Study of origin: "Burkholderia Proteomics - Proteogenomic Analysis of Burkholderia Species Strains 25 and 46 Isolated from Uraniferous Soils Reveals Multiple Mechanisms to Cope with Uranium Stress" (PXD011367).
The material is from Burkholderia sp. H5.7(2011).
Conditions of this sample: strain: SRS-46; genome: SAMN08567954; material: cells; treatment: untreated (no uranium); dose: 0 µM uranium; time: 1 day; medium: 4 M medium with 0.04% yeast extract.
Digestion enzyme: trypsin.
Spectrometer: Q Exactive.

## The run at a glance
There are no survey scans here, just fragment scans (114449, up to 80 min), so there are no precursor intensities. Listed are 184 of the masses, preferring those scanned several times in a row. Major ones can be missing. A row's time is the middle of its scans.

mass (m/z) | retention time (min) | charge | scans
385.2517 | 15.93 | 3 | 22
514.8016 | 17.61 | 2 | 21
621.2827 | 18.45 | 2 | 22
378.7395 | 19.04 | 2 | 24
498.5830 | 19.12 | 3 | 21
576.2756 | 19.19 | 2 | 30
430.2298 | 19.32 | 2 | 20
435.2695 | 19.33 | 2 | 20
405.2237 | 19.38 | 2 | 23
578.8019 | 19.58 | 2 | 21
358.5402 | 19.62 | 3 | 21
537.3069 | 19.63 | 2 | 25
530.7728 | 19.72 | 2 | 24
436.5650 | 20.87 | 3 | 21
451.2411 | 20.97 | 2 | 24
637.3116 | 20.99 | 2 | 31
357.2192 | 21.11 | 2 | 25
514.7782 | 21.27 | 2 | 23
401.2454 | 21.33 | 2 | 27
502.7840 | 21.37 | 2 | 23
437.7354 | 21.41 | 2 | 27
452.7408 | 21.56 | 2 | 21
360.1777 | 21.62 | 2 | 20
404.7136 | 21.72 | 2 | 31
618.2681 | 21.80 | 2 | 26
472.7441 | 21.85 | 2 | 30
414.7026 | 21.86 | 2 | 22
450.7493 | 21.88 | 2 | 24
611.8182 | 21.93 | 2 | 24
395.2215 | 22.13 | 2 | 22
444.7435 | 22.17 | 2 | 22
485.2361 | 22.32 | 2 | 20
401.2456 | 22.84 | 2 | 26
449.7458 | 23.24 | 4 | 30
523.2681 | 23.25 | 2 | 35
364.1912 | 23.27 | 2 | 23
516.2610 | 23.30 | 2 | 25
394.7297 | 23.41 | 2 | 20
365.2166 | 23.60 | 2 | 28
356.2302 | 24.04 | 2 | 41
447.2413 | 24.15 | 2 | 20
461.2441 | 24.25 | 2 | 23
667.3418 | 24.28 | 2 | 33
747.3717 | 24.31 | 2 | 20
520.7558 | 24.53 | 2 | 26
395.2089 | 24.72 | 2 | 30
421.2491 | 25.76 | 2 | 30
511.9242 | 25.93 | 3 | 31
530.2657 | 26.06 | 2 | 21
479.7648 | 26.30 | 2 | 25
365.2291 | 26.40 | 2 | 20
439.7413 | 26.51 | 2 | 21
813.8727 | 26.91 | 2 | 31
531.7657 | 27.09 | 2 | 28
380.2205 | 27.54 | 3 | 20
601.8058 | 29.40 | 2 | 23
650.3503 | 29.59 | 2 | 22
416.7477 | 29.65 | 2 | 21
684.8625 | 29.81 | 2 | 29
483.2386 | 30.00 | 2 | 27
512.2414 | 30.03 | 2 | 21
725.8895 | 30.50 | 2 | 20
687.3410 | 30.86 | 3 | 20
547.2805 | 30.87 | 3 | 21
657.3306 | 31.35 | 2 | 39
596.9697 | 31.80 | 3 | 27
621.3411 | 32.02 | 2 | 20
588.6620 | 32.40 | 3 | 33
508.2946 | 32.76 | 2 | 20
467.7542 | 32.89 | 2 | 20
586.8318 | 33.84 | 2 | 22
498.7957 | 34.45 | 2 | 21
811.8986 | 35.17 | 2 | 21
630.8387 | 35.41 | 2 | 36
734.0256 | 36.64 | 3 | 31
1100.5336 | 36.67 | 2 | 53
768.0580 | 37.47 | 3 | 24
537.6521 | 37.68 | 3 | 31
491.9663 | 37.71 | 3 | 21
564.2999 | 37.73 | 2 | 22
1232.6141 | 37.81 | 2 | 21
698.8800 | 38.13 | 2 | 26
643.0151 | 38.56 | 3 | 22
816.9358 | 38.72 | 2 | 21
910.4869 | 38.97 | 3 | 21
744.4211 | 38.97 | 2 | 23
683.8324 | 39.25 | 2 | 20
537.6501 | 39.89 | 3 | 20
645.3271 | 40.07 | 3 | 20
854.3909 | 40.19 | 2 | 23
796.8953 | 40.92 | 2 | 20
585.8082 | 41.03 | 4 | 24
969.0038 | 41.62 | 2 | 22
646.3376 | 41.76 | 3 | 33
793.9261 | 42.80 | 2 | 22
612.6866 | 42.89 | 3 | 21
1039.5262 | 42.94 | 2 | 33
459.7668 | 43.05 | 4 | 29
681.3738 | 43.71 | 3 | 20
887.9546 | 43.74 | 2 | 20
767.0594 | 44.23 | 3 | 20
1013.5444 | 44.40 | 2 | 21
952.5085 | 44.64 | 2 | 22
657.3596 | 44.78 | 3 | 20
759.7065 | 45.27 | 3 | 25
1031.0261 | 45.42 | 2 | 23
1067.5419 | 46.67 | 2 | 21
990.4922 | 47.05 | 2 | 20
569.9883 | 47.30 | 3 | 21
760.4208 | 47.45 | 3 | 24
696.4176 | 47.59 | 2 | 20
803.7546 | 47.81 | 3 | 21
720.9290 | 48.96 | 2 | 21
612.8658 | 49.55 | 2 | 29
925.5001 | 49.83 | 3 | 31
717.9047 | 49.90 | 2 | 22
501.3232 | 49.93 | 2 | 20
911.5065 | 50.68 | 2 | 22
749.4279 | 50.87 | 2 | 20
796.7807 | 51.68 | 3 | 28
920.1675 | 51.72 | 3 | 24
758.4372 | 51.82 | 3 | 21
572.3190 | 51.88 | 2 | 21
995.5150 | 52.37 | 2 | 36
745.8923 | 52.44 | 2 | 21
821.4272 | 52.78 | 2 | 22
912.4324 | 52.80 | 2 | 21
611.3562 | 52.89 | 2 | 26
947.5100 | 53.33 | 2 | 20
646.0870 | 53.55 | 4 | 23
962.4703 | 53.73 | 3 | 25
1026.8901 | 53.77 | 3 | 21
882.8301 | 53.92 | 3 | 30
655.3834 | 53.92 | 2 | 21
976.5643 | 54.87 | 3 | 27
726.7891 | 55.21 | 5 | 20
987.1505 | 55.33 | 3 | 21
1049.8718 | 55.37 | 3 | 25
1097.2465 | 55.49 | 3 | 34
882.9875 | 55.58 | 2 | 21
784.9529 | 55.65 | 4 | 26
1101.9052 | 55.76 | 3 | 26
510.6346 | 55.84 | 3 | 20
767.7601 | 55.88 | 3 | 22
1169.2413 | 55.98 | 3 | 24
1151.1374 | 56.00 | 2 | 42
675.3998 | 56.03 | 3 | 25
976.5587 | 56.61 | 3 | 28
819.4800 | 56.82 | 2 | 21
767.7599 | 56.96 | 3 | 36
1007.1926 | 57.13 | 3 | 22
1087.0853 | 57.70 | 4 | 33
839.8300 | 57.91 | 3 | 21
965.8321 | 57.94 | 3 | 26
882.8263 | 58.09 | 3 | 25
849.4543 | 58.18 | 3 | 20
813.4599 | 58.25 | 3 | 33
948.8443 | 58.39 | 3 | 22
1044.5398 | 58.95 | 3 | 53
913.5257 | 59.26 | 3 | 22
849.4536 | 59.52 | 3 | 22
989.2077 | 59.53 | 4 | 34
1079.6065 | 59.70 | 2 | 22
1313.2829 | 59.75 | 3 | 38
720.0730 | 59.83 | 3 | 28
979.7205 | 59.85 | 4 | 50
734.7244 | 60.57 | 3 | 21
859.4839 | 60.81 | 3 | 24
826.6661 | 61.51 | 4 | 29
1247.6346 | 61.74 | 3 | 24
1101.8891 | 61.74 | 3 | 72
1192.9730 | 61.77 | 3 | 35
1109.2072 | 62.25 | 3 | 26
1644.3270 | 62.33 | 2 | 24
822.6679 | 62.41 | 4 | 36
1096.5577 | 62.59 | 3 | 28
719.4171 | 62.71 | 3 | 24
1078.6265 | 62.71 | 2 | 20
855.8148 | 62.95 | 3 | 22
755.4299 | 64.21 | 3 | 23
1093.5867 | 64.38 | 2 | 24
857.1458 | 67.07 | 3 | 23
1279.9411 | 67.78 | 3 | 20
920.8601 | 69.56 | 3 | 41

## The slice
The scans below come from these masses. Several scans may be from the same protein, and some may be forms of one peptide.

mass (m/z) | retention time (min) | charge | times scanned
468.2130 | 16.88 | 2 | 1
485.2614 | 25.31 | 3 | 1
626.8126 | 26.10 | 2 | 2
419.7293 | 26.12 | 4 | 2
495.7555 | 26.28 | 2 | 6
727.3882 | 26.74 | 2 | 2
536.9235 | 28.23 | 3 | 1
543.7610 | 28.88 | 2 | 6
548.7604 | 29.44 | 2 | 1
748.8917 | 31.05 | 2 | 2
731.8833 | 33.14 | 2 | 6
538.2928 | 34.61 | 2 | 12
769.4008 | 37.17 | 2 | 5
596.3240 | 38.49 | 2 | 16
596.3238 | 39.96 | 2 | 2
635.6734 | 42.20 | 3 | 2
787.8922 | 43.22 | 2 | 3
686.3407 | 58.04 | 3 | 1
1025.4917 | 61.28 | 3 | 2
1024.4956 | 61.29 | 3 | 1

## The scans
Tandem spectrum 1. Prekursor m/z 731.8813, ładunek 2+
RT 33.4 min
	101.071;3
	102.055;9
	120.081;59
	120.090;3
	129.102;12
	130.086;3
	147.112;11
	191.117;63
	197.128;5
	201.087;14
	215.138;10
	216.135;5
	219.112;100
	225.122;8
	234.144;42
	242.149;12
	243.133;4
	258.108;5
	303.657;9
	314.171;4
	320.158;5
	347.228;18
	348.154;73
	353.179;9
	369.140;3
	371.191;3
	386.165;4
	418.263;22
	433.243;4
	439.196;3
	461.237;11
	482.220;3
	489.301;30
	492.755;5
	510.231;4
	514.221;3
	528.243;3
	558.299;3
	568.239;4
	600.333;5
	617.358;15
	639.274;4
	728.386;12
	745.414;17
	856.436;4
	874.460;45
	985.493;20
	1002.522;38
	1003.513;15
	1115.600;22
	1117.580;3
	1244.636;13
Peak identities: y1 +K 147.112 | y2 +S 234.144 | y3 +L 347.228 | y4 +A 418.263 | y5 +A 489.301 | y6 +Q 617.358 | y7 +Q 745.414 | y8 +E 874.460 | y9 +Q 1002.522 | y10 +L 1115.600 | y10²⁺ 558.299 | y11 +E 1244.636 | b2 +FA 219.112 | b3 +E 348.154 | b4 +L 461.237 | y1-H2O 129.102 | y1-NH3 130.086 | y2-H2O 216.135 | y6-NH3 600.333 | y7-NH3 728.386 | y9-NH3 985.493 | y9-H2O²⁺ 492.755 | a2 191.117 | a3 320.158 | a4 433.243 | internal AE 201.087 | internal EL-CO 215.138 | internal EL-H2O 225.122 | internal LQ 242.149 | internal EL 243.133 | internal QE 258.108 | internal AEL 314.171 | internal ELQ-H2O 353.179 | internal ELQ 371.191 | internal QEQ 386.165 | internal QEQQ 514.221 | Imm-Q 101.071 | Imm-E 102.055 | Imm-F 120.081
Proposed sequence: FAELQEQQAALSK
Confidence: 99%
Other candidates: none
From: oligopeptidase A (WJ35_01385, A0A119UPK3, Burkholderia ubonensis)

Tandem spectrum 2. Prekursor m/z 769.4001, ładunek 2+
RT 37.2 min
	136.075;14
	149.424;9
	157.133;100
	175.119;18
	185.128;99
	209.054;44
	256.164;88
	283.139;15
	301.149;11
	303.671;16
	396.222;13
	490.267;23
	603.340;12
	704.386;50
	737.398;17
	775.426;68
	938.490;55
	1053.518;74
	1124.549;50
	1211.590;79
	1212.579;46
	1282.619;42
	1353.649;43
Peak identities: y1 +R 175.119 | y9 1053.518 | y10 +A 1124.549 | y11 +S 1211.590 | y12 +A 1282.619 | y13 +A 1353.649 | b2 +AI 185.128 | b3 +A 256.164 | y2-NH3 301.149 | b5-H2O 396.222 | a2 157.133 | Imm-Y 136.075
Proposed sequence: AIAASAEYATLSAE[+14.0157]R
Confidence: 20%
Other candidates: AIAASAE[+14.0157]YATLSAER, 15%
From: a variant or close relative of oligopeptidase A (WJ35_01385, A0A119UPK3, Burkholderia ubonensis), if the peptide is right

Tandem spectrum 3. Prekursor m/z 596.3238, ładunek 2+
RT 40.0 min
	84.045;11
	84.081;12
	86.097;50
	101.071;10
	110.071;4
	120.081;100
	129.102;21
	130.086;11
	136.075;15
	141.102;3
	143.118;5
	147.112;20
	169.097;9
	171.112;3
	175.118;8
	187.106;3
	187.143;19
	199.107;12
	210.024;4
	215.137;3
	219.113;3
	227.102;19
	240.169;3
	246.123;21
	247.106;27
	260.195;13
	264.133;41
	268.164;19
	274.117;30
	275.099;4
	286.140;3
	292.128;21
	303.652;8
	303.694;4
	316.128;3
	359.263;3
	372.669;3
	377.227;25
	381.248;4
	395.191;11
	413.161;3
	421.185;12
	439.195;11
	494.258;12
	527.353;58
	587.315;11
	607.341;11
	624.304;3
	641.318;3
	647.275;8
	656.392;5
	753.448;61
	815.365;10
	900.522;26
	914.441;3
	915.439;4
Peak identities: y1 +K 147.112 | y2 +L 260.195 | y3 +V 359.263 | y5 +PA 527.353 | y6 +E 656.392 | y7 +P 753.448 | y7²⁺ 377.227 | y8 +F 900.522 | b2 +QY 292.128 | b3 +F 439.195 | y1-H2O 129.102 | y1-NH3 130.086 | b2-H2O 274.117 | b2-NH3 275.099 | b3-H2O 421.185 | b5-H2O 647.275 | b7-H2O 815.365 | b8-H2O 914.441 | a1 101.071 | a2 264.133 | precursor-H2O²⁺ 587.315 | internal PA-CO 141.102 | internal AV-CO 143.118 | internal PA 169.097 | internal AV 171.112 | internal PE-CO 199.107 | internal PE 227.102 | internal PAV 268.164 | internal PAVL 381.248 | internal PEPA 395.191 | internal PEPAV 494.258 | internal PEPAVL 607.341 | Imm-E-H2O 84.045 | Imm-K-NH3 84.081 | Imm-L/I 86.097 | Imm-F 120.081 | Imm-Y 136.075
Proposed sequence: QYFPEPAVLK
Confidence: 99%
Other candidates: none
From: oligopeptidase A (WJ35_01385, A0A119UPK3, Burkholderia ubonensis)

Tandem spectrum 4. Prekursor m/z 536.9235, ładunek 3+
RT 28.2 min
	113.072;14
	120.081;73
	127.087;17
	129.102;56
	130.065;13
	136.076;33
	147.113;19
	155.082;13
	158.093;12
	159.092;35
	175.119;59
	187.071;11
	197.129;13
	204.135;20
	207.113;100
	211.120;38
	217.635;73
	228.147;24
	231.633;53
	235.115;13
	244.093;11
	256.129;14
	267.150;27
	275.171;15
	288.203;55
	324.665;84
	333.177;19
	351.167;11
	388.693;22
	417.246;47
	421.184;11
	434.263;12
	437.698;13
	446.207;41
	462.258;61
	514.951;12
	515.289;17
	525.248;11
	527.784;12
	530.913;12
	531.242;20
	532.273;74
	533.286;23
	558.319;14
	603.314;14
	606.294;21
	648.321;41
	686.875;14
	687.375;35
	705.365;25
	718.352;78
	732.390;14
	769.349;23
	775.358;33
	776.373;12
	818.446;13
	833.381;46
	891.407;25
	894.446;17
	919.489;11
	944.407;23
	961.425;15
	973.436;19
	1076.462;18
Peak identities: y1 +R 175.119 | y2 +L 288.203 | y3 +E 417.246 | y4 +D 532.273 | y5 +W 718.352 | y6 +D 833.381 | y7 +Q 961.425 | y8 +D 1076.462 | b2 +AR 228.147 | b4 +PH 462.258 | b4²⁺ 231.633 | b5²⁺ +A 267.150 | b6 +D 648.321 | b6²⁺ 324.665 | b7 +Q 776.373 | b7²⁺ 388.693 | b8 +D 891.407 | b8²⁺ 446.207 | y1-NH3 158.093 | y5-NH3²⁺ 351.167 | y7-NH3 944.407 | b2-NH3 211.120 | b5-H2O 515.289 | b8-NH3²⁺ 437.698 | a4 434.263 | precursor-H2O³⁺ 530.913 | precursor-NH3³⁺ 531.242 | internal AD 187.071 | internal DQ 244.093 | internal PHAD 421.184 | Imm-W 159.092
Proposed sequence: ARPHADQDWDELR
Confidence: 99%
Other candidates: none
From: oligopeptidase A (WJ35_01385, A0A119UPK3, Burkholderia ubonensis)

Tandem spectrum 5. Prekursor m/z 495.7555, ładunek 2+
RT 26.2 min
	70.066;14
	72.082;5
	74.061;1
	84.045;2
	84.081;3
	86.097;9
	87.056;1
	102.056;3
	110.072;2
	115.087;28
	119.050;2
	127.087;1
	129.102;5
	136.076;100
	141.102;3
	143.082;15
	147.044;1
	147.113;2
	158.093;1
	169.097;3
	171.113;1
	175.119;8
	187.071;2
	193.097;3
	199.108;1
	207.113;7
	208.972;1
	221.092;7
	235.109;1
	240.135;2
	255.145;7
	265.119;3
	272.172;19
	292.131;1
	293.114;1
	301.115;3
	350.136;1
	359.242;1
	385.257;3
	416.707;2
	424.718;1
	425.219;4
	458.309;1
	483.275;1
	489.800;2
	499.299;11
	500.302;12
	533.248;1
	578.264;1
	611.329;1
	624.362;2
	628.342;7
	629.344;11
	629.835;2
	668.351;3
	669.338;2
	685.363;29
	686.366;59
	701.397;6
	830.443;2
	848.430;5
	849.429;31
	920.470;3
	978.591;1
Peak identities: y1 +R 175.119 | y2 +P 272.172 | y3 +L 385.257 | y4 +N 499.299 | y5 +E 628.342 | y6 +G 685.363 | y7 +Y 848.430 | y7²⁺ 424.718 | b2 +AA 143.082 | y1-NH3 158.093 | y2-NH3 255.145 | a2 115.087 | internal GE 187.071 | internal YG-CO 193.097 | internal AY-CO 207.113 | internal YG 221.092 | internal AY 235.109 | internal AYG 292.131 | internal GEN 301.115 | internal YGE 350.136 | Imm-P 70.066 | Imm-E-H2O 84.045 | Imm-L/I 86.097 | Imm-N 87.056 | Imm-E 102.056 | Imm-Y 136.076
Proposed sequence: AAYGENLPR
Confidence: 99%
Other candidates: none
From: oligopeptidase A (WJ35_01385, A0A119UPK3, Burkholderia ubonensis)

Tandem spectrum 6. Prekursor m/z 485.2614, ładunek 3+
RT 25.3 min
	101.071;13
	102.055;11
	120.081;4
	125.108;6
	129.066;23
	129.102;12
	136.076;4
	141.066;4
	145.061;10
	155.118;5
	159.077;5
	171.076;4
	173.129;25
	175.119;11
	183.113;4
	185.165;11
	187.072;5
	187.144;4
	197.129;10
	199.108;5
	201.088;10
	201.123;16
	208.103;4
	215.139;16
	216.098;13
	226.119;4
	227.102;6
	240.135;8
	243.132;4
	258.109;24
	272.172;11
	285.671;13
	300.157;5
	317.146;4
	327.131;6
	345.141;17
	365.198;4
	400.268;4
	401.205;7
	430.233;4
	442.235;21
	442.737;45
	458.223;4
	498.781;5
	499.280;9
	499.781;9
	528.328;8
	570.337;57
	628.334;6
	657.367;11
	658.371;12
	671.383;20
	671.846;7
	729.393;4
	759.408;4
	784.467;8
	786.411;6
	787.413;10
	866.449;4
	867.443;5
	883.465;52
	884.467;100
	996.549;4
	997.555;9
Peak identities: no ion series assigned
Proposed sequence: no confident match

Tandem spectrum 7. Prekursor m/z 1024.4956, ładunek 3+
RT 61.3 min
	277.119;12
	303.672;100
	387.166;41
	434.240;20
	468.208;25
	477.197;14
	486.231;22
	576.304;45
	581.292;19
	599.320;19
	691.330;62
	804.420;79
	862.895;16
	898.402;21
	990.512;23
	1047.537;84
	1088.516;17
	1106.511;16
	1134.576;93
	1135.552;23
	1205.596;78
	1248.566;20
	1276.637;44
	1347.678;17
Peak identities: y4 434.240 | y6 +AA 576.304 | y7 +D 691.330 | y8 +L 804.420 | y10 +SV 990.512 | y11 +G 1047.537 | y12 +S 1134.576 | y13 +A 1205.596 | y14 +A 1276.637 | y15 +A 1347.678 | b3 +WAE 387.166 | b4 +V 486.231 | b5 +L 599.320 | b10 1106.511 | b12 +AA 1248.566 | b10-H2O 1088.516 | internal AFEE 477.197
Proposed sequence: WAEVLSADAYAAFEEAAAASGSVLDAATGTR
Confidence: 99%
Other candidates: none
From: a variant or close relative of oligopeptidase A (WJ35_01385, A0A119UPK3, Burkholderia ubonensis)

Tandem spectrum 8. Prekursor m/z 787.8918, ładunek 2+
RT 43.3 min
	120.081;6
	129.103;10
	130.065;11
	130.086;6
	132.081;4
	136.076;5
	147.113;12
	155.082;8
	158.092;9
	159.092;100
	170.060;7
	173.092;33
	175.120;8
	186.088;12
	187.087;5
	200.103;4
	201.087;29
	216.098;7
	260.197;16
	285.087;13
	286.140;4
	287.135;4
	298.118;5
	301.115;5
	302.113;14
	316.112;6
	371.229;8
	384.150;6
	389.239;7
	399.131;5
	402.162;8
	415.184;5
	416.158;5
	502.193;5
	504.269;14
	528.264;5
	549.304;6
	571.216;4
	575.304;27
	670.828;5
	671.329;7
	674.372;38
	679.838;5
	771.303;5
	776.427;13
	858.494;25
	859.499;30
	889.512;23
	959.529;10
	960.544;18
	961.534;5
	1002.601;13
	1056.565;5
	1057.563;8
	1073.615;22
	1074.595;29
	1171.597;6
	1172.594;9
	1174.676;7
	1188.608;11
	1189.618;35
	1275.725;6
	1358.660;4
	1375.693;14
Peak identities: y1 +K 147.113 | y2 +L 260.197 | y3 +E 389.239 | y4 +D 504.269 | y5 +A 575.304 | y6 +V 674.372 | y8 +AI 858.494 | y11 +DNT 1188.608 | b2 +AE 201.087 | b4 +WD 502.193 | y1-H2O 129.103 | y1-NH3 130.086 | y3-H2O 371.229 | y10-NH3 1056.565 | a2 173.092 | internal NT 216.098 | internal VAD 286.140 | internal NTA 287.135 | internal WD 302.113 | internal ADE 316.112 | internal DNTA 402.162 | internal VADE 415.184 | internal WDN 416.158 | Imm-W 159.092
Proposed sequence: AEWDNTAIVADELK
Confidence: 99%
Other candidates: none
From: oligopeptidase A (WJ35_01385, A0A119UPK3, Burkholderia ubonensis)

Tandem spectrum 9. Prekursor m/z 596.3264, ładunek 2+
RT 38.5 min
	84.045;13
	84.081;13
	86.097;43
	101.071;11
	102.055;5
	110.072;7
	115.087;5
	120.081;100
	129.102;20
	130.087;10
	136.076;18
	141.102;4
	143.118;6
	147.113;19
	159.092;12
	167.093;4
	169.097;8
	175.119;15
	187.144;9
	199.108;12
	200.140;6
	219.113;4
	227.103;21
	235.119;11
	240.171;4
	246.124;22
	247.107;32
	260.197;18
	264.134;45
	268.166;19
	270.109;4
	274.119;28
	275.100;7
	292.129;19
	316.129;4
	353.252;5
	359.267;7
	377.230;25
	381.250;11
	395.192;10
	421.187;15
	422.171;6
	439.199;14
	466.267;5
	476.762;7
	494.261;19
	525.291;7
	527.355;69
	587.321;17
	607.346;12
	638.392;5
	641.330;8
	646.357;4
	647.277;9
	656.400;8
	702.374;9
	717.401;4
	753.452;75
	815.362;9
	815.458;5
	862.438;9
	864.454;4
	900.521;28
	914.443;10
Same precursor as scan 3. The peaks in common include scan 3's y1, y2, y3, y5, y6, y7, y7²⁺ and y8.
Peak identities: y1 +K 147.113 | y2 +L 260.197 | y3 +V 359.267 | y5 +PA 527.355 | y6 +E 656.400 | y7 +P 753.452 | y7²⁺ 377.230 | y8 +F 900.521 | b2 +QY 292.129 | b3 +F 439.199 | y1-H2O 129.102 | y1-NH3 130.087 | y6-H2O 638.392 | b2-H2O 274.119 | b2-NH3 275.100 | b3-H2O 421.187 | b3-NH3 422.171 | b8-H2O 914.443 | a1 101.071 | a2 264.134 | precursor-H2O²⁺ 587.321 | internal PA-CO 141.102 | internal PA 169.097 | internal PE-CO 199.108 | internal PE 227.103 | internal PAV 268.166 | internal PAVL 381.250 | internal PEPA 395.192 | internal PEPAV 494.261 | internal PEPAVL 607.346 | Imm-E-H2O 84.045 | Imm-K-NH3 84.081 | Imm-L/I 86.097 | Imm-E 102.055 | Imm-F 120.081 | Imm-Y 136.076
Proposed sequence: QYFPEPAVLK
Confidence: 99%
Other candidates: none
From: oligopeptidase A (WJ35_01385, A0A119UPK3, Burkholderia ubonensis)

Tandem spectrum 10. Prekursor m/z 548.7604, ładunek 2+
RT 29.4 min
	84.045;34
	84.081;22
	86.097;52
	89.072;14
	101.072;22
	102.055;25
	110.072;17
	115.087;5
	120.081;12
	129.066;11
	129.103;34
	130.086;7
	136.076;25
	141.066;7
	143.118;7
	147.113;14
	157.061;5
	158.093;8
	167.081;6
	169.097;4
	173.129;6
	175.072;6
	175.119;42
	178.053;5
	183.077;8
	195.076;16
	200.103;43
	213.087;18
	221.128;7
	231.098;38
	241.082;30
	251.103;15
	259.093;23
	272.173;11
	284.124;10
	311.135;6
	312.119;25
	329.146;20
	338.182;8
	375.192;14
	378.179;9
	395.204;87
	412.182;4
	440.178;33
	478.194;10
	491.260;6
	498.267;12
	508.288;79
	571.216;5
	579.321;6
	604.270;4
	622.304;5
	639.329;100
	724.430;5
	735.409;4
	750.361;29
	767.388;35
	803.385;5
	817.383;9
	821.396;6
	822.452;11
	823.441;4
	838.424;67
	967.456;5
Peak identities: y1 +R 175.119 | y2 +Y 338.182 | y3 +G 395.204 | y4 +L 508.288 | y5 +M 639.329 | y6 +Q 767.388 | y7 +A 838.424 | b2 +EE 259.093 | y1-NH3 158.093 | y3-NH3 378.179 | y4-NH3 491.260 | y5-NH3 622.304 | y6-NH3 750.361 | y7-NH3 821.396 | b2-H2O 241.082 | b3-H2O 312.119 | b4-H2O 440.178 | b5-H2O 571.216 | a1 102.055 | a2 231.098 | internal AQ 200.103 | internal EAQ-H2O 311.135 | internal EAQ 329.146 | Imm-E-H2O 84.045 | Imm-L/I 86.097 | Imm-Q 101.072 | Imm-Y 136.076
Proposed sequence: EEAQMLGYR
Confidence: 99%
Other candidates: none
From: oligopeptidase A (WJ35_01385, A0A119UPK3, Burkholderia ubonensis)

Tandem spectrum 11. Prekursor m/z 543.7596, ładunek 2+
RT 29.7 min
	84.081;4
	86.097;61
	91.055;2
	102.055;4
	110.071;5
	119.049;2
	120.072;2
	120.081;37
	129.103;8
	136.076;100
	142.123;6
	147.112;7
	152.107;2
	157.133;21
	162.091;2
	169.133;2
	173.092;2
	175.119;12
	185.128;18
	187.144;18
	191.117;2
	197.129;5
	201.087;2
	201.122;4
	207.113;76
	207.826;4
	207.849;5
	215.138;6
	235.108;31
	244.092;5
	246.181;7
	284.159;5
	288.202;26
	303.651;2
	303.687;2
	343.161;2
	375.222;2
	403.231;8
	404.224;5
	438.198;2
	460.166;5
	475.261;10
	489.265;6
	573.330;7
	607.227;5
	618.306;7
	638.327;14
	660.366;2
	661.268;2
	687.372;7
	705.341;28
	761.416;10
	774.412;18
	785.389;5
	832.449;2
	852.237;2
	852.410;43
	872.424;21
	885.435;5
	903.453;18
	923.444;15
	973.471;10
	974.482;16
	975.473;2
Peak identities: y1 +K 147.112 | y2 +V 246.181 | y3 +E 375.222 | y4 +N 489.265 | y5 +E 618.306 | y6 +S 705.341 | y7 +F 852.410 | y8 +A 923.444 | b2 +YA 235.108 | y1-H2O 129.103 | a2 207.113 | internal EN 244.092 | internal NEV 343.161 | internal SENE 460.166 | Imm-K-NH3 84.081 | Imm-E 102.055 | Imm-F 120.081 | Imm-Y 136.076
Proposed sequence: YAFSENEVK
Confidence: 99%
Other candidates: none
From: oligopeptidase A (WJ35_01385, A0A119UPK3, Burkholderia ubonensis)
Probably co-isolated: LAESNGIDIR (2+), giving y1 175.119 | b2 185.128 | y2 288.202 | y3 403.231 | y5 573.330 | y6 687.372 | y7 774.412 | y8 903.453 | y9 974.482

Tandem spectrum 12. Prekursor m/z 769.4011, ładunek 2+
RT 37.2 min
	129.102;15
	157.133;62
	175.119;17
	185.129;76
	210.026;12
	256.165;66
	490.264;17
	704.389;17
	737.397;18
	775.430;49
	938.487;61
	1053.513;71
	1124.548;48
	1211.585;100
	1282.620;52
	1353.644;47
Peak identities: y1 +R 175.119 | y9 1053.513 | y10 +A 1124.548 | y11 +S 1211.585 | y12 +A 1282.620 | y13 +A 1353.644 | b2 +AI 185.129 | b3 +A 256.165 | a2 157.133
Proposed sequence: AIAASAE[+14.0157]YATLSAER
Confidence: 20%
Other candidates: AIAASAEYATLSAE[+14.0157]R, 15%
From: a variant or close relative of oligopeptidase A (WJ35_01385, A0A119UPK3, Burkholderia ubonensis), if the peptide is right

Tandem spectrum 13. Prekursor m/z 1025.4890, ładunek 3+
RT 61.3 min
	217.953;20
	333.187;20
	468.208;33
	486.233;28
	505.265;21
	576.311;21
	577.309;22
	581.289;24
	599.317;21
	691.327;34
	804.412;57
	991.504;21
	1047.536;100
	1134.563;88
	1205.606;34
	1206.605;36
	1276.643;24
Peak identities: y3 +GTR 333.187 | y5 +AT 505.265 | y6 +A 576.311 | y7 +D 691.327 | y8 +L 804.412 | y11 +GSV 1047.536 | y12 +S 1134.563 | y13 +A 1205.606 | y14 +A 1276.643 | b4 486.233 | b5 +L 599.317 | y6 isotope 577.309 | y13 isotope 1206.605
Proposed sequence: WAEVLSADAYAAFEEAAAASGSVLDAATGTR selected as M+3
Confidence: 90%
Other candidates: none
From: a variant or close relative of oligopeptidase A (WJ35_01385, A0A119UPK3, Burkholderia ubonensis)

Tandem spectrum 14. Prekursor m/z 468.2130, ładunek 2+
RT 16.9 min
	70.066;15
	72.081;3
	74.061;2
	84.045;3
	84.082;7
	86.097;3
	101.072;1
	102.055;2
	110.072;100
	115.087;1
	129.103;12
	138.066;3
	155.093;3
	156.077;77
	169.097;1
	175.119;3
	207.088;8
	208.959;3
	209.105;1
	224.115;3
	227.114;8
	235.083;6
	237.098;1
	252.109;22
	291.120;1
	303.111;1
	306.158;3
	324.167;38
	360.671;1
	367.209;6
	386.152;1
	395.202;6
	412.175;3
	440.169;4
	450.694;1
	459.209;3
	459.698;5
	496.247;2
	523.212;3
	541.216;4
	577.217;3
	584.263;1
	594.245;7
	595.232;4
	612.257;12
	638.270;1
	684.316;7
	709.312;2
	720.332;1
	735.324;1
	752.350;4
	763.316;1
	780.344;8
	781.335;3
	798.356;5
Peak identities: y1 +H 156.077 | y5 496.247 | y7 +GM 684.316 | y8 +N 798.356 | b2 +HN 252.109 | b4 +GM 440.169 | b8 780.344 | y1-H2O 138.066 | y8-NH3 781.335 | b2-NH3 235.083 | b3-H2O 291.120 | b8-NH3 763.316 | a2 224.115 | a4 412.175 | a8 752.350 | precursor-H2O²⁺ 459.209 | precursor-NH3²⁺ 459.698 | internal AP 169.097 | internal NGM 303.111 | Imm-P 70.066 | Imm-T 74.061 | Imm-H 110.072
Proposed sequence: HNGMAAPTH
Confidence: 99%
Other candidates: none
From: a variant or close relative of oligopeptidase A (WJ35_01385, A0A119UPK3, Burkholderia ubonensis)

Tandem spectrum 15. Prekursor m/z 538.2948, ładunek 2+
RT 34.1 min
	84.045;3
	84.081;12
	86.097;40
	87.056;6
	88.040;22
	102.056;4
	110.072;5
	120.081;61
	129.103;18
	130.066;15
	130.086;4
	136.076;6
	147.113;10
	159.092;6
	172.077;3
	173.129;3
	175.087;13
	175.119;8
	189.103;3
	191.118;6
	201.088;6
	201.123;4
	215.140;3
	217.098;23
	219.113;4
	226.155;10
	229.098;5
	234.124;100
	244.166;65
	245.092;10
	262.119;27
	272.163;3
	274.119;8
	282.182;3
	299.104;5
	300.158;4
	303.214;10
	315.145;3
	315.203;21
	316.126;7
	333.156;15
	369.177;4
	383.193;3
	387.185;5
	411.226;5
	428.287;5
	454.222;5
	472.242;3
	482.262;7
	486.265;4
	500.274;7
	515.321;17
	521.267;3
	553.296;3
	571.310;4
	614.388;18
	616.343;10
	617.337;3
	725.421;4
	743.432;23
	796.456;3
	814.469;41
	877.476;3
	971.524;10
Peak identities: y1 +K 147.113 | y2 +P 244.166 | y3 +A 315.203 | y4 +L 428.287 | y5 +S 515.321 | y6 +V 614.388 | y7 +E 743.432 | y8 +A 814.469 | b2 +NF 262.119 | b3 +A 333.156 | y1-H2O 129.103 | y1-NH3 130.086 | y2-H2O 226.155 | y7-H2O 725.421 | y8-H2O 796.456 | b2-NH3 245.092 | b3-H2O 315.145 | b3-NH3 316.126 | a1 87.056 | a2 234.124 | internal SL-CO 173.129 | internal FA-CO 191.118 | internal AE 201.088 | internal SL 201.123 | internal FA 219.113 | internal SLA 272.163 | internal LAP 282.182 | internal AEV 300.158 | internal AEVS 387.185 | Imm-E-H2O 84.045 | Imm-K-NH3 84.081 | Imm-L/I 86.097 | Imm-E 102.056 | Imm-F 120.081
Proposed sequence: NFAEVSLAPK
Confidence: 99%
Other candidates: none
From: oligopeptidase A (WJ35_01385, A0A119UPK3, Burkholderia ubonensis)

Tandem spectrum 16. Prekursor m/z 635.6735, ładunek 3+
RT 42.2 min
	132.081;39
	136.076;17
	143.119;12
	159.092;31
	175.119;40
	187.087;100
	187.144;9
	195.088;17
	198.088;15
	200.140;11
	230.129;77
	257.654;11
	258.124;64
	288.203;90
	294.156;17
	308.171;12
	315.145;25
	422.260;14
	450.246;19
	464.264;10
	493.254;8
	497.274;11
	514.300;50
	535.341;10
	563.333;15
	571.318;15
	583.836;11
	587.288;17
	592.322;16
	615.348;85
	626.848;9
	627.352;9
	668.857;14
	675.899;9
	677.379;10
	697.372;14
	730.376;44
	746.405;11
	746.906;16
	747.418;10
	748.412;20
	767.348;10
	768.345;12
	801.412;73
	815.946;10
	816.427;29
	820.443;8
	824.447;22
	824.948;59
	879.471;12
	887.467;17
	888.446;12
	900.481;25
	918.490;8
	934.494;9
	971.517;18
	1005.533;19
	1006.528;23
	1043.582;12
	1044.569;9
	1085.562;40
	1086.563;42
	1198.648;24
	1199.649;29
Peak identities: y1 +R 175.119 | y2 +L 288.203 | y4 +PE 514.300 | y4²⁺ 257.654 | y5 +T 615.348 | y6 +D 730.376 | y7 +A 801.412 | y8 +V 900.481 | y9 +A 971.517 | y10 +N 1085.562 | y11 +L 1198.648 | y14²⁺ +VGH 746.405 | y16²⁺ +GV 824.447 | b2 +AW 258.124 | b3 +G 315.145 | b8 820.443 | b9 +N 934.494 | b10 +A 1005.533 | y4-NH3 497.274 | a2 230.129 | internal GH 195.088 | internal VGH 294.156 | internal GHL 308.171 | Imm-W 159.092 | y14²⁺ isotope 746.906 | b10 isotope 1006.528 | y10 isotope 1086.563 | y11 isotope 1199.649
Proposed sequence: AWGVVGHLNAVADTPELR
Confidence: 99%
Other candidates: none
From: oligopeptidase A (WJ35_01385, A0A119UPK3, Burkholderia ubonensis)

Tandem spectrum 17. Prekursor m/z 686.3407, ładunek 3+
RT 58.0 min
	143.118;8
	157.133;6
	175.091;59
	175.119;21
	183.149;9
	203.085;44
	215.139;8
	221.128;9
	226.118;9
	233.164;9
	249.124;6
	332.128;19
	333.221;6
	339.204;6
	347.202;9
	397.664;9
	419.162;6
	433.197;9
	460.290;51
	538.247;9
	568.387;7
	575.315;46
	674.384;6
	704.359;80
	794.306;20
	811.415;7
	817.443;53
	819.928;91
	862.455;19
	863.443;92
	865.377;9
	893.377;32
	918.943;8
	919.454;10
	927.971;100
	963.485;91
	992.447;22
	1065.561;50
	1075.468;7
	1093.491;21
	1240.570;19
Peak identities: no ion series assigned
Proposed sequence: not identified

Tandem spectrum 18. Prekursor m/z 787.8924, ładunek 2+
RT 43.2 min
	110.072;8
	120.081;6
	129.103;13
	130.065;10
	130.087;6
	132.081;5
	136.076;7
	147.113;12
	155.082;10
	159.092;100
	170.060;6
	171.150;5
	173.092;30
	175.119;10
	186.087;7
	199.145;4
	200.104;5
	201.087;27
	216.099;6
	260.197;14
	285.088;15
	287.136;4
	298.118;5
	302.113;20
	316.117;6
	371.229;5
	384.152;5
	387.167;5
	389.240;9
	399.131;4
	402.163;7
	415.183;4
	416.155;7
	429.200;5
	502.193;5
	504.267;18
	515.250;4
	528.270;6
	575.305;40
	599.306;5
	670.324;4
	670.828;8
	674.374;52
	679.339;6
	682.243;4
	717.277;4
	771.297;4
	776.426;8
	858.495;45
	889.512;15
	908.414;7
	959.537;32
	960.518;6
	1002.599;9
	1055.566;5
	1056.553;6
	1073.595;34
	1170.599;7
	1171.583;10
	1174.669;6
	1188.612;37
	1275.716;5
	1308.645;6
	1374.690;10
Same precursor as scan 8 and at about the same time. Shared peaks include that scan's y1, y2, y3, y4, y5, y6, y8 and y11.
Peak identities: y1 +K 147.113 | y2 +L 260.197 | y3 +E 389.240 | y4 +D 504.267 | y5 +A 575.305 | y6 +V 674.374 | y8 +AI 858.495 | y9 +T 959.537 | y10 +N 1073.595 | y11 +D 1188.612 | y12 +W 1374.690 | b2 +AE 201.087 | b3 +W 387.167 | b4 +D 502.193 | y1-H2O 129.103 | y1-NH3 130.087 | y3-H2O 371.229 | y10-H2O 1055.566 | y10-NH3 1056.553 | y11-H2O 1170.599 | y11-NH3 1171.583 | y12-NH3²⁺ 679.339 | b7-NH3 771.297 | a2 173.092 | internal NT 216.099 | internal NTA 287.136 | internal WD 302.113 | internal ADE 316.117 | internal DNTA 402.163 | internal VADE 415.183 | internal WDN 416.155 | internal ADEL 429.200 | Imm-W 159.092
Proposed sequence: AEWDNTAIVADELK
Confidence: 99%
Other candidates: none
From: oligopeptidase A (WJ35_01385, A0A119UPK3, Burkholderia ubonensis)

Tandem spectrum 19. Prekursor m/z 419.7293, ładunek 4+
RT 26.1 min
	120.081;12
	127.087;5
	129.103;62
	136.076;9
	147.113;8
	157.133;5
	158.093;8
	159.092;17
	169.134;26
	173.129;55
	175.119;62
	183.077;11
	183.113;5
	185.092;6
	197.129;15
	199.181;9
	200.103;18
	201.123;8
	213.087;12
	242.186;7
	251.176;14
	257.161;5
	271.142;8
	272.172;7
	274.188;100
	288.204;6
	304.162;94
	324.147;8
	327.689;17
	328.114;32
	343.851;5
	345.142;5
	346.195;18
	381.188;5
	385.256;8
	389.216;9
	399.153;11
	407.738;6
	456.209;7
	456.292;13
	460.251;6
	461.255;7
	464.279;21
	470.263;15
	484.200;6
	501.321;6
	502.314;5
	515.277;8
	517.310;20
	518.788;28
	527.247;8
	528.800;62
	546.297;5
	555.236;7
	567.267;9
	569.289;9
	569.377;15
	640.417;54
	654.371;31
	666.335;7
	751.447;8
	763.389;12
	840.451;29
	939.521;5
Peak identities: y1 +R 175.119 | y2 +V 274.188 | y3 +D 389.216 | y4 +K 517.310 | y5 +H 654.371 | y5²⁺ 327.689 | y6 +W 840.451 | y7 +V 939.521 | y7²⁺ 470.263 | y8²⁺ +P 518.788 | y8³⁺ 346.195 | b2 +IK 242.186 | b5 +PDD 569.289 | y1-NH3 158.093 | y2-NH3 257.161 | y7-H2O²⁺ 461.255 | internal PDD 328.114 | internal HKD 381.188 | internal PDDA 399.153 | internal KPDD 456.209 | internal WHKD 567.267 | internal PVWHKD 763.389 | Imm-W 159.092
Proposed sequence: IKPDDAPVWHKDVR
Confidence: 99%
Other candidates: none
From: a variant or close relative of oligopeptidase A (WJ35_01385, A0A119UPK3, Burkholderia ubonensis)

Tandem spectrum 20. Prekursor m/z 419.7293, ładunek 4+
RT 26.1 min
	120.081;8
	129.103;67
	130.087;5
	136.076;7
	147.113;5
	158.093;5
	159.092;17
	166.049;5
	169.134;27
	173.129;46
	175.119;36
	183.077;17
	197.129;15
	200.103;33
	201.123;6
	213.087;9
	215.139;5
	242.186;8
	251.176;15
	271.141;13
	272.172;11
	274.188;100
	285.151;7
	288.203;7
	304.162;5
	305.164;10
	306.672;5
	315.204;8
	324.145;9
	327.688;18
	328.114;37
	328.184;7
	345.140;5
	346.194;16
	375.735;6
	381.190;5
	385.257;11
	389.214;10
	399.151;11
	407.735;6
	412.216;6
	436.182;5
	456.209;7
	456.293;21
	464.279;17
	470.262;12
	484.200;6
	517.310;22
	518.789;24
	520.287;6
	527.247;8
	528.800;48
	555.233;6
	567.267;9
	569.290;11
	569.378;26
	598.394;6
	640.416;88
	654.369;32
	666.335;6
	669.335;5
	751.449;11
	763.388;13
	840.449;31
The same precursor as scan 19 and at about the same time. The peaks in common include that scan's y3, y4, y5, y5²⁺, y6, y7²⁺, y8²⁺ and y8³⁺.
Peak identities: y1 +R 175.119 | y2 +V 274.188 | y3 +D 389.214 | y4 +K 517.310 | y5 +H 654.369 | y5²⁺ 327.688 | y6 +W 840.449 | y7²⁺ +V 470.262 | y8²⁺ +P 518.789 | y8³⁺ 346.194 | y11²⁺ +DDA 669.335 | b2 +IK 242.186 | b5 +PDD 569.290 | b5²⁺ 285.151 | y1-NH3 158.093 | y6-NH3²⁺ 412.216 | internal PDD 328.114 | internal HKD 381.190 | internal PDDA 399.151 | internal KPDD 456.209 | internal WHKD 567.267 | internal PVWHKD 763.388 | Imm-W 159.092
Proposed sequence: IKPDDAPVWHKDVR
Confidence: 99%
Other candidates: none
From: a variant or close relative of oligopeptidase A (WJ35_01385, A0A119UPK3, Burkholderia ubonensis)

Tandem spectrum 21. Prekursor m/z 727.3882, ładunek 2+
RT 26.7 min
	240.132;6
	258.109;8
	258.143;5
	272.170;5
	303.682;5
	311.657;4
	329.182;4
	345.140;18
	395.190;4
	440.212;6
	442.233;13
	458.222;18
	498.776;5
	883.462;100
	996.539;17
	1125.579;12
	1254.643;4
Peak identities: y2 +PR 272.170 | y7 883.462 | y7²⁺ 442.233 | y8 +L 996.539 | y8²⁺ 498.776 | y9 +E 1125.579 | b3 +LSG 258.143 | b4 +A 329.182 | b5 +E 458.222 | b3-H2O 240.132 | b5-H2O 440.212 | internal D[+14.0157]Q 258.109 | internal SGAE 345.140
Proposed sequence: LSGAELPED[+14.0157]QKPR
Confidence: 20%
Other candidates: LSGAELPE[+14.0157]DQKPR, 10%; LSGAELPEDQK[+14.0157]PR, 5%
From: oligopeptidase A (WJ35_01385, A0A119UPK3, Burkholderia ubonensis), if the peptide is right

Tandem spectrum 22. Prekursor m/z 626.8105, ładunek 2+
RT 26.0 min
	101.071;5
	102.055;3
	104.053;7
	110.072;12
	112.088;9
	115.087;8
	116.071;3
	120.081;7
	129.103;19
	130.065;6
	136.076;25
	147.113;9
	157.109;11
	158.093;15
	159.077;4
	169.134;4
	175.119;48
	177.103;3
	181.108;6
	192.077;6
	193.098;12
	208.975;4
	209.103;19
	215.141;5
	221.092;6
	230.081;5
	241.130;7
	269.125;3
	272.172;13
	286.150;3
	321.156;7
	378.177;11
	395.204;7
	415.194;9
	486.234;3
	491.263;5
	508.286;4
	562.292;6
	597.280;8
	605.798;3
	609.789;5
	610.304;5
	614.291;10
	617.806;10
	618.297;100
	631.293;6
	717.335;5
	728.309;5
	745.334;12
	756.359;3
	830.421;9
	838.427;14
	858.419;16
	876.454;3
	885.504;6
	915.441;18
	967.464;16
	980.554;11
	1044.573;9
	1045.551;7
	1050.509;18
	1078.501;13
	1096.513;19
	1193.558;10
Relative to scan 10, the neutral mass is about 156.10 Da heavier. The peaks in common include that scan's y1, y3, y4 and y7. Shifted by that mass: that scan's b2 to 415.194 (b3 here).
Peak identities: y1 +R 175.119 | y3 +GY 395.204 | y4 +L 508.286 | y7 +AQM 838.427 | y8 +E 967.464 | y9 +E 1096.513 | b2 +RE 286.150 | b3 +E 415.194 | b4 +A 486.234 | b5 +Q 614.291 | b6 +M 745.334 | b7 +L 858.419 | b8 +G 915.441 | b9 +Y 1078.501 | y1-H2O 157.109 | y1-NH3 158.093 | y2-NH3 321.156 | y3-NH3 378.177 | y4-NH3 491.263 | b2-NH3 269.125 | b6-NH3 728.309 | a6 717.335 | a7 830.421 | a9 1050.509 | precursor-H2O²⁺ 617.806 | precursor-NH3²⁺ 618.297 | internal GY-CO 193.098 | internal GY 221.092 | Imm-Q 101.071 | Imm-E 102.055 | Imm-M 104.053 | Imm-R-NH3 112.088 | Imm-Y 136.076
Proposed sequence: REEAQMLGYR
Confidence: 99%
Other candidates: none
From: oligopeptidase A (WJ35_01385, A0A119UPK3, Burkholderia ubonensis)

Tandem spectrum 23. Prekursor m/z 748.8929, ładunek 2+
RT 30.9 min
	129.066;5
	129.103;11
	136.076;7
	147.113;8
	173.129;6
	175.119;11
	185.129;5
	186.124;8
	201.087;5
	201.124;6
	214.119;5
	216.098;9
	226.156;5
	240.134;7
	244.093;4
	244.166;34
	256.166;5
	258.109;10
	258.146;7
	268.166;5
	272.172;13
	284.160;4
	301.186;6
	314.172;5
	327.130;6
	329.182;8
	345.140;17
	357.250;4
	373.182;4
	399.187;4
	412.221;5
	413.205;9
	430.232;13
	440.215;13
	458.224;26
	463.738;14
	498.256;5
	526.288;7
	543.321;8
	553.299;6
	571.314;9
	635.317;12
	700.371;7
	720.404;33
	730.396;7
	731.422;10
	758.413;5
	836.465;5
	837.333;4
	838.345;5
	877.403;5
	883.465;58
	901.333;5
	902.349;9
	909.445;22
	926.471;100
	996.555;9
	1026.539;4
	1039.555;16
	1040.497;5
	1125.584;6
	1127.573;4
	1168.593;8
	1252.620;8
Peak identities: y1 +R 175.119 | y2 +P 272.172 | y5 +D[+57.0215]QK 700.371 | y7 +PE 926.471 | y7²⁺ 463.738 | y8 +L 1039.555 | y9 +E 1168.593 | b2 +LS 201.124 | b3 +G 258.146 | b4 +A 329.182 | b5 +E 458.224 | b6 +L 571.314 | y7-NH3 909.445 | b3-H2O 240.134 | b5-H2O 440.215 | b6-H2O 553.299 | a2 173.129 | a4 301.186 | a5 430.232 | internal GA 129.066 | internal AE 201.087 | internal SGA 216.098 | internal KP 226.156 | internal GAE 258.109 | internal AEL 314.172 | internal SGAE 345.140
Proposed sequence: LSGAELPED[+57.0215]QKPR
Confidence: 45%
Other candidates: LSGAELPEDQK[+57.0215]PR, 25%
From: oligopeptidase A (WJ35_01385, A0A119UPK3, Burkholderia ubonensis), if the peptide is right

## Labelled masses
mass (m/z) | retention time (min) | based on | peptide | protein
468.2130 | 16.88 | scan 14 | HNGMAAPTH | a variant or close relative of oligopeptidase A (A0A119UPK3)
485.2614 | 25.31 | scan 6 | unassigned | -
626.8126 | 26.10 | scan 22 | REEAQMLGYR | oligopeptidase A (A0A119UPK3)
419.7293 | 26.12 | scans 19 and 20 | IKPDDAPVWHKDVR | a variant or close relative of oligopeptidase A (A0A119UPK3)
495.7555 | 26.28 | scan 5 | AAYGENLPR | oligopeptidase A (A0A119UPK3)
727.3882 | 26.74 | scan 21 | LSGAELPED[+14.0157]QKPR (only a guess) | oligopeptidase A (A0A119UPK3), if the peptide is right
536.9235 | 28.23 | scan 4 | ARPHADQDWDELR | oligopeptidase A (A0A119UPK3)
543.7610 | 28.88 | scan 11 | YAFSENEVK | oligopeptidase A (A0A119UPK3)
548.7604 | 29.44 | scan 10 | EEAQMLGYR | oligopeptidase A (A0A119UPK3)
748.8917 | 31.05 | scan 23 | LSGAELPED[+57.0215]QKPR (only a guess) | oligopeptidase A (A0A119UPK3), if the peptide is right
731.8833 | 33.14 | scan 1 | FAELQEQQAALSK | oligopeptidase A (A0A119UPK3)
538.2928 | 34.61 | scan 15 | NFAEVSLAPK | oligopeptidase A (A0A119UPK3)
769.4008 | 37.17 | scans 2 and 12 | AIAASAEYATLSAE[+14.0157]R (only a guess) | a variant or close relative of oligopeptidase A (A0A119UPK3), if the peptide is right
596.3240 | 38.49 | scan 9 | QYFPEPAVLK | oligopeptidase A (A0A119UPK3)
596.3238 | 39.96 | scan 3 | QYFPEPAVLK | oligopeptidase A (A0A119UPK3)
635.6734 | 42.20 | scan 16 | AWGVVGHLNAVADTPELR | oligopeptidase A (A0A119UPK3)
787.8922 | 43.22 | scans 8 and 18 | AEWDNTAIVADELK | oligopeptidase A (A0A119UPK3)
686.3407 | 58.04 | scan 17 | unassigned | -
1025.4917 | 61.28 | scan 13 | WAEVLSADAYAAFEEAAAASGSVLDAATGTR selected as M+3 | a variant or close relative of oligopeptidase A (A0A119UPK3)
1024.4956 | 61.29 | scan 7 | WAEVLSADAYAAFEEAAAASGSVLDAATGTR | a variant or close relative of oligopeptidase A (A0A119UPK3)

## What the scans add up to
- Scans 1, 3, 4, 5, 7, 8, 9, 10, 11, 13, 14, 15, 16, 18, 19, 20 and 22: 13 peptides of oligopeptidase A (WJ35_01385, A0A119UPK3, Burkholderia ubonensis) or of its close relatives. Scans 2, 12, 21 and 23 may belong here too.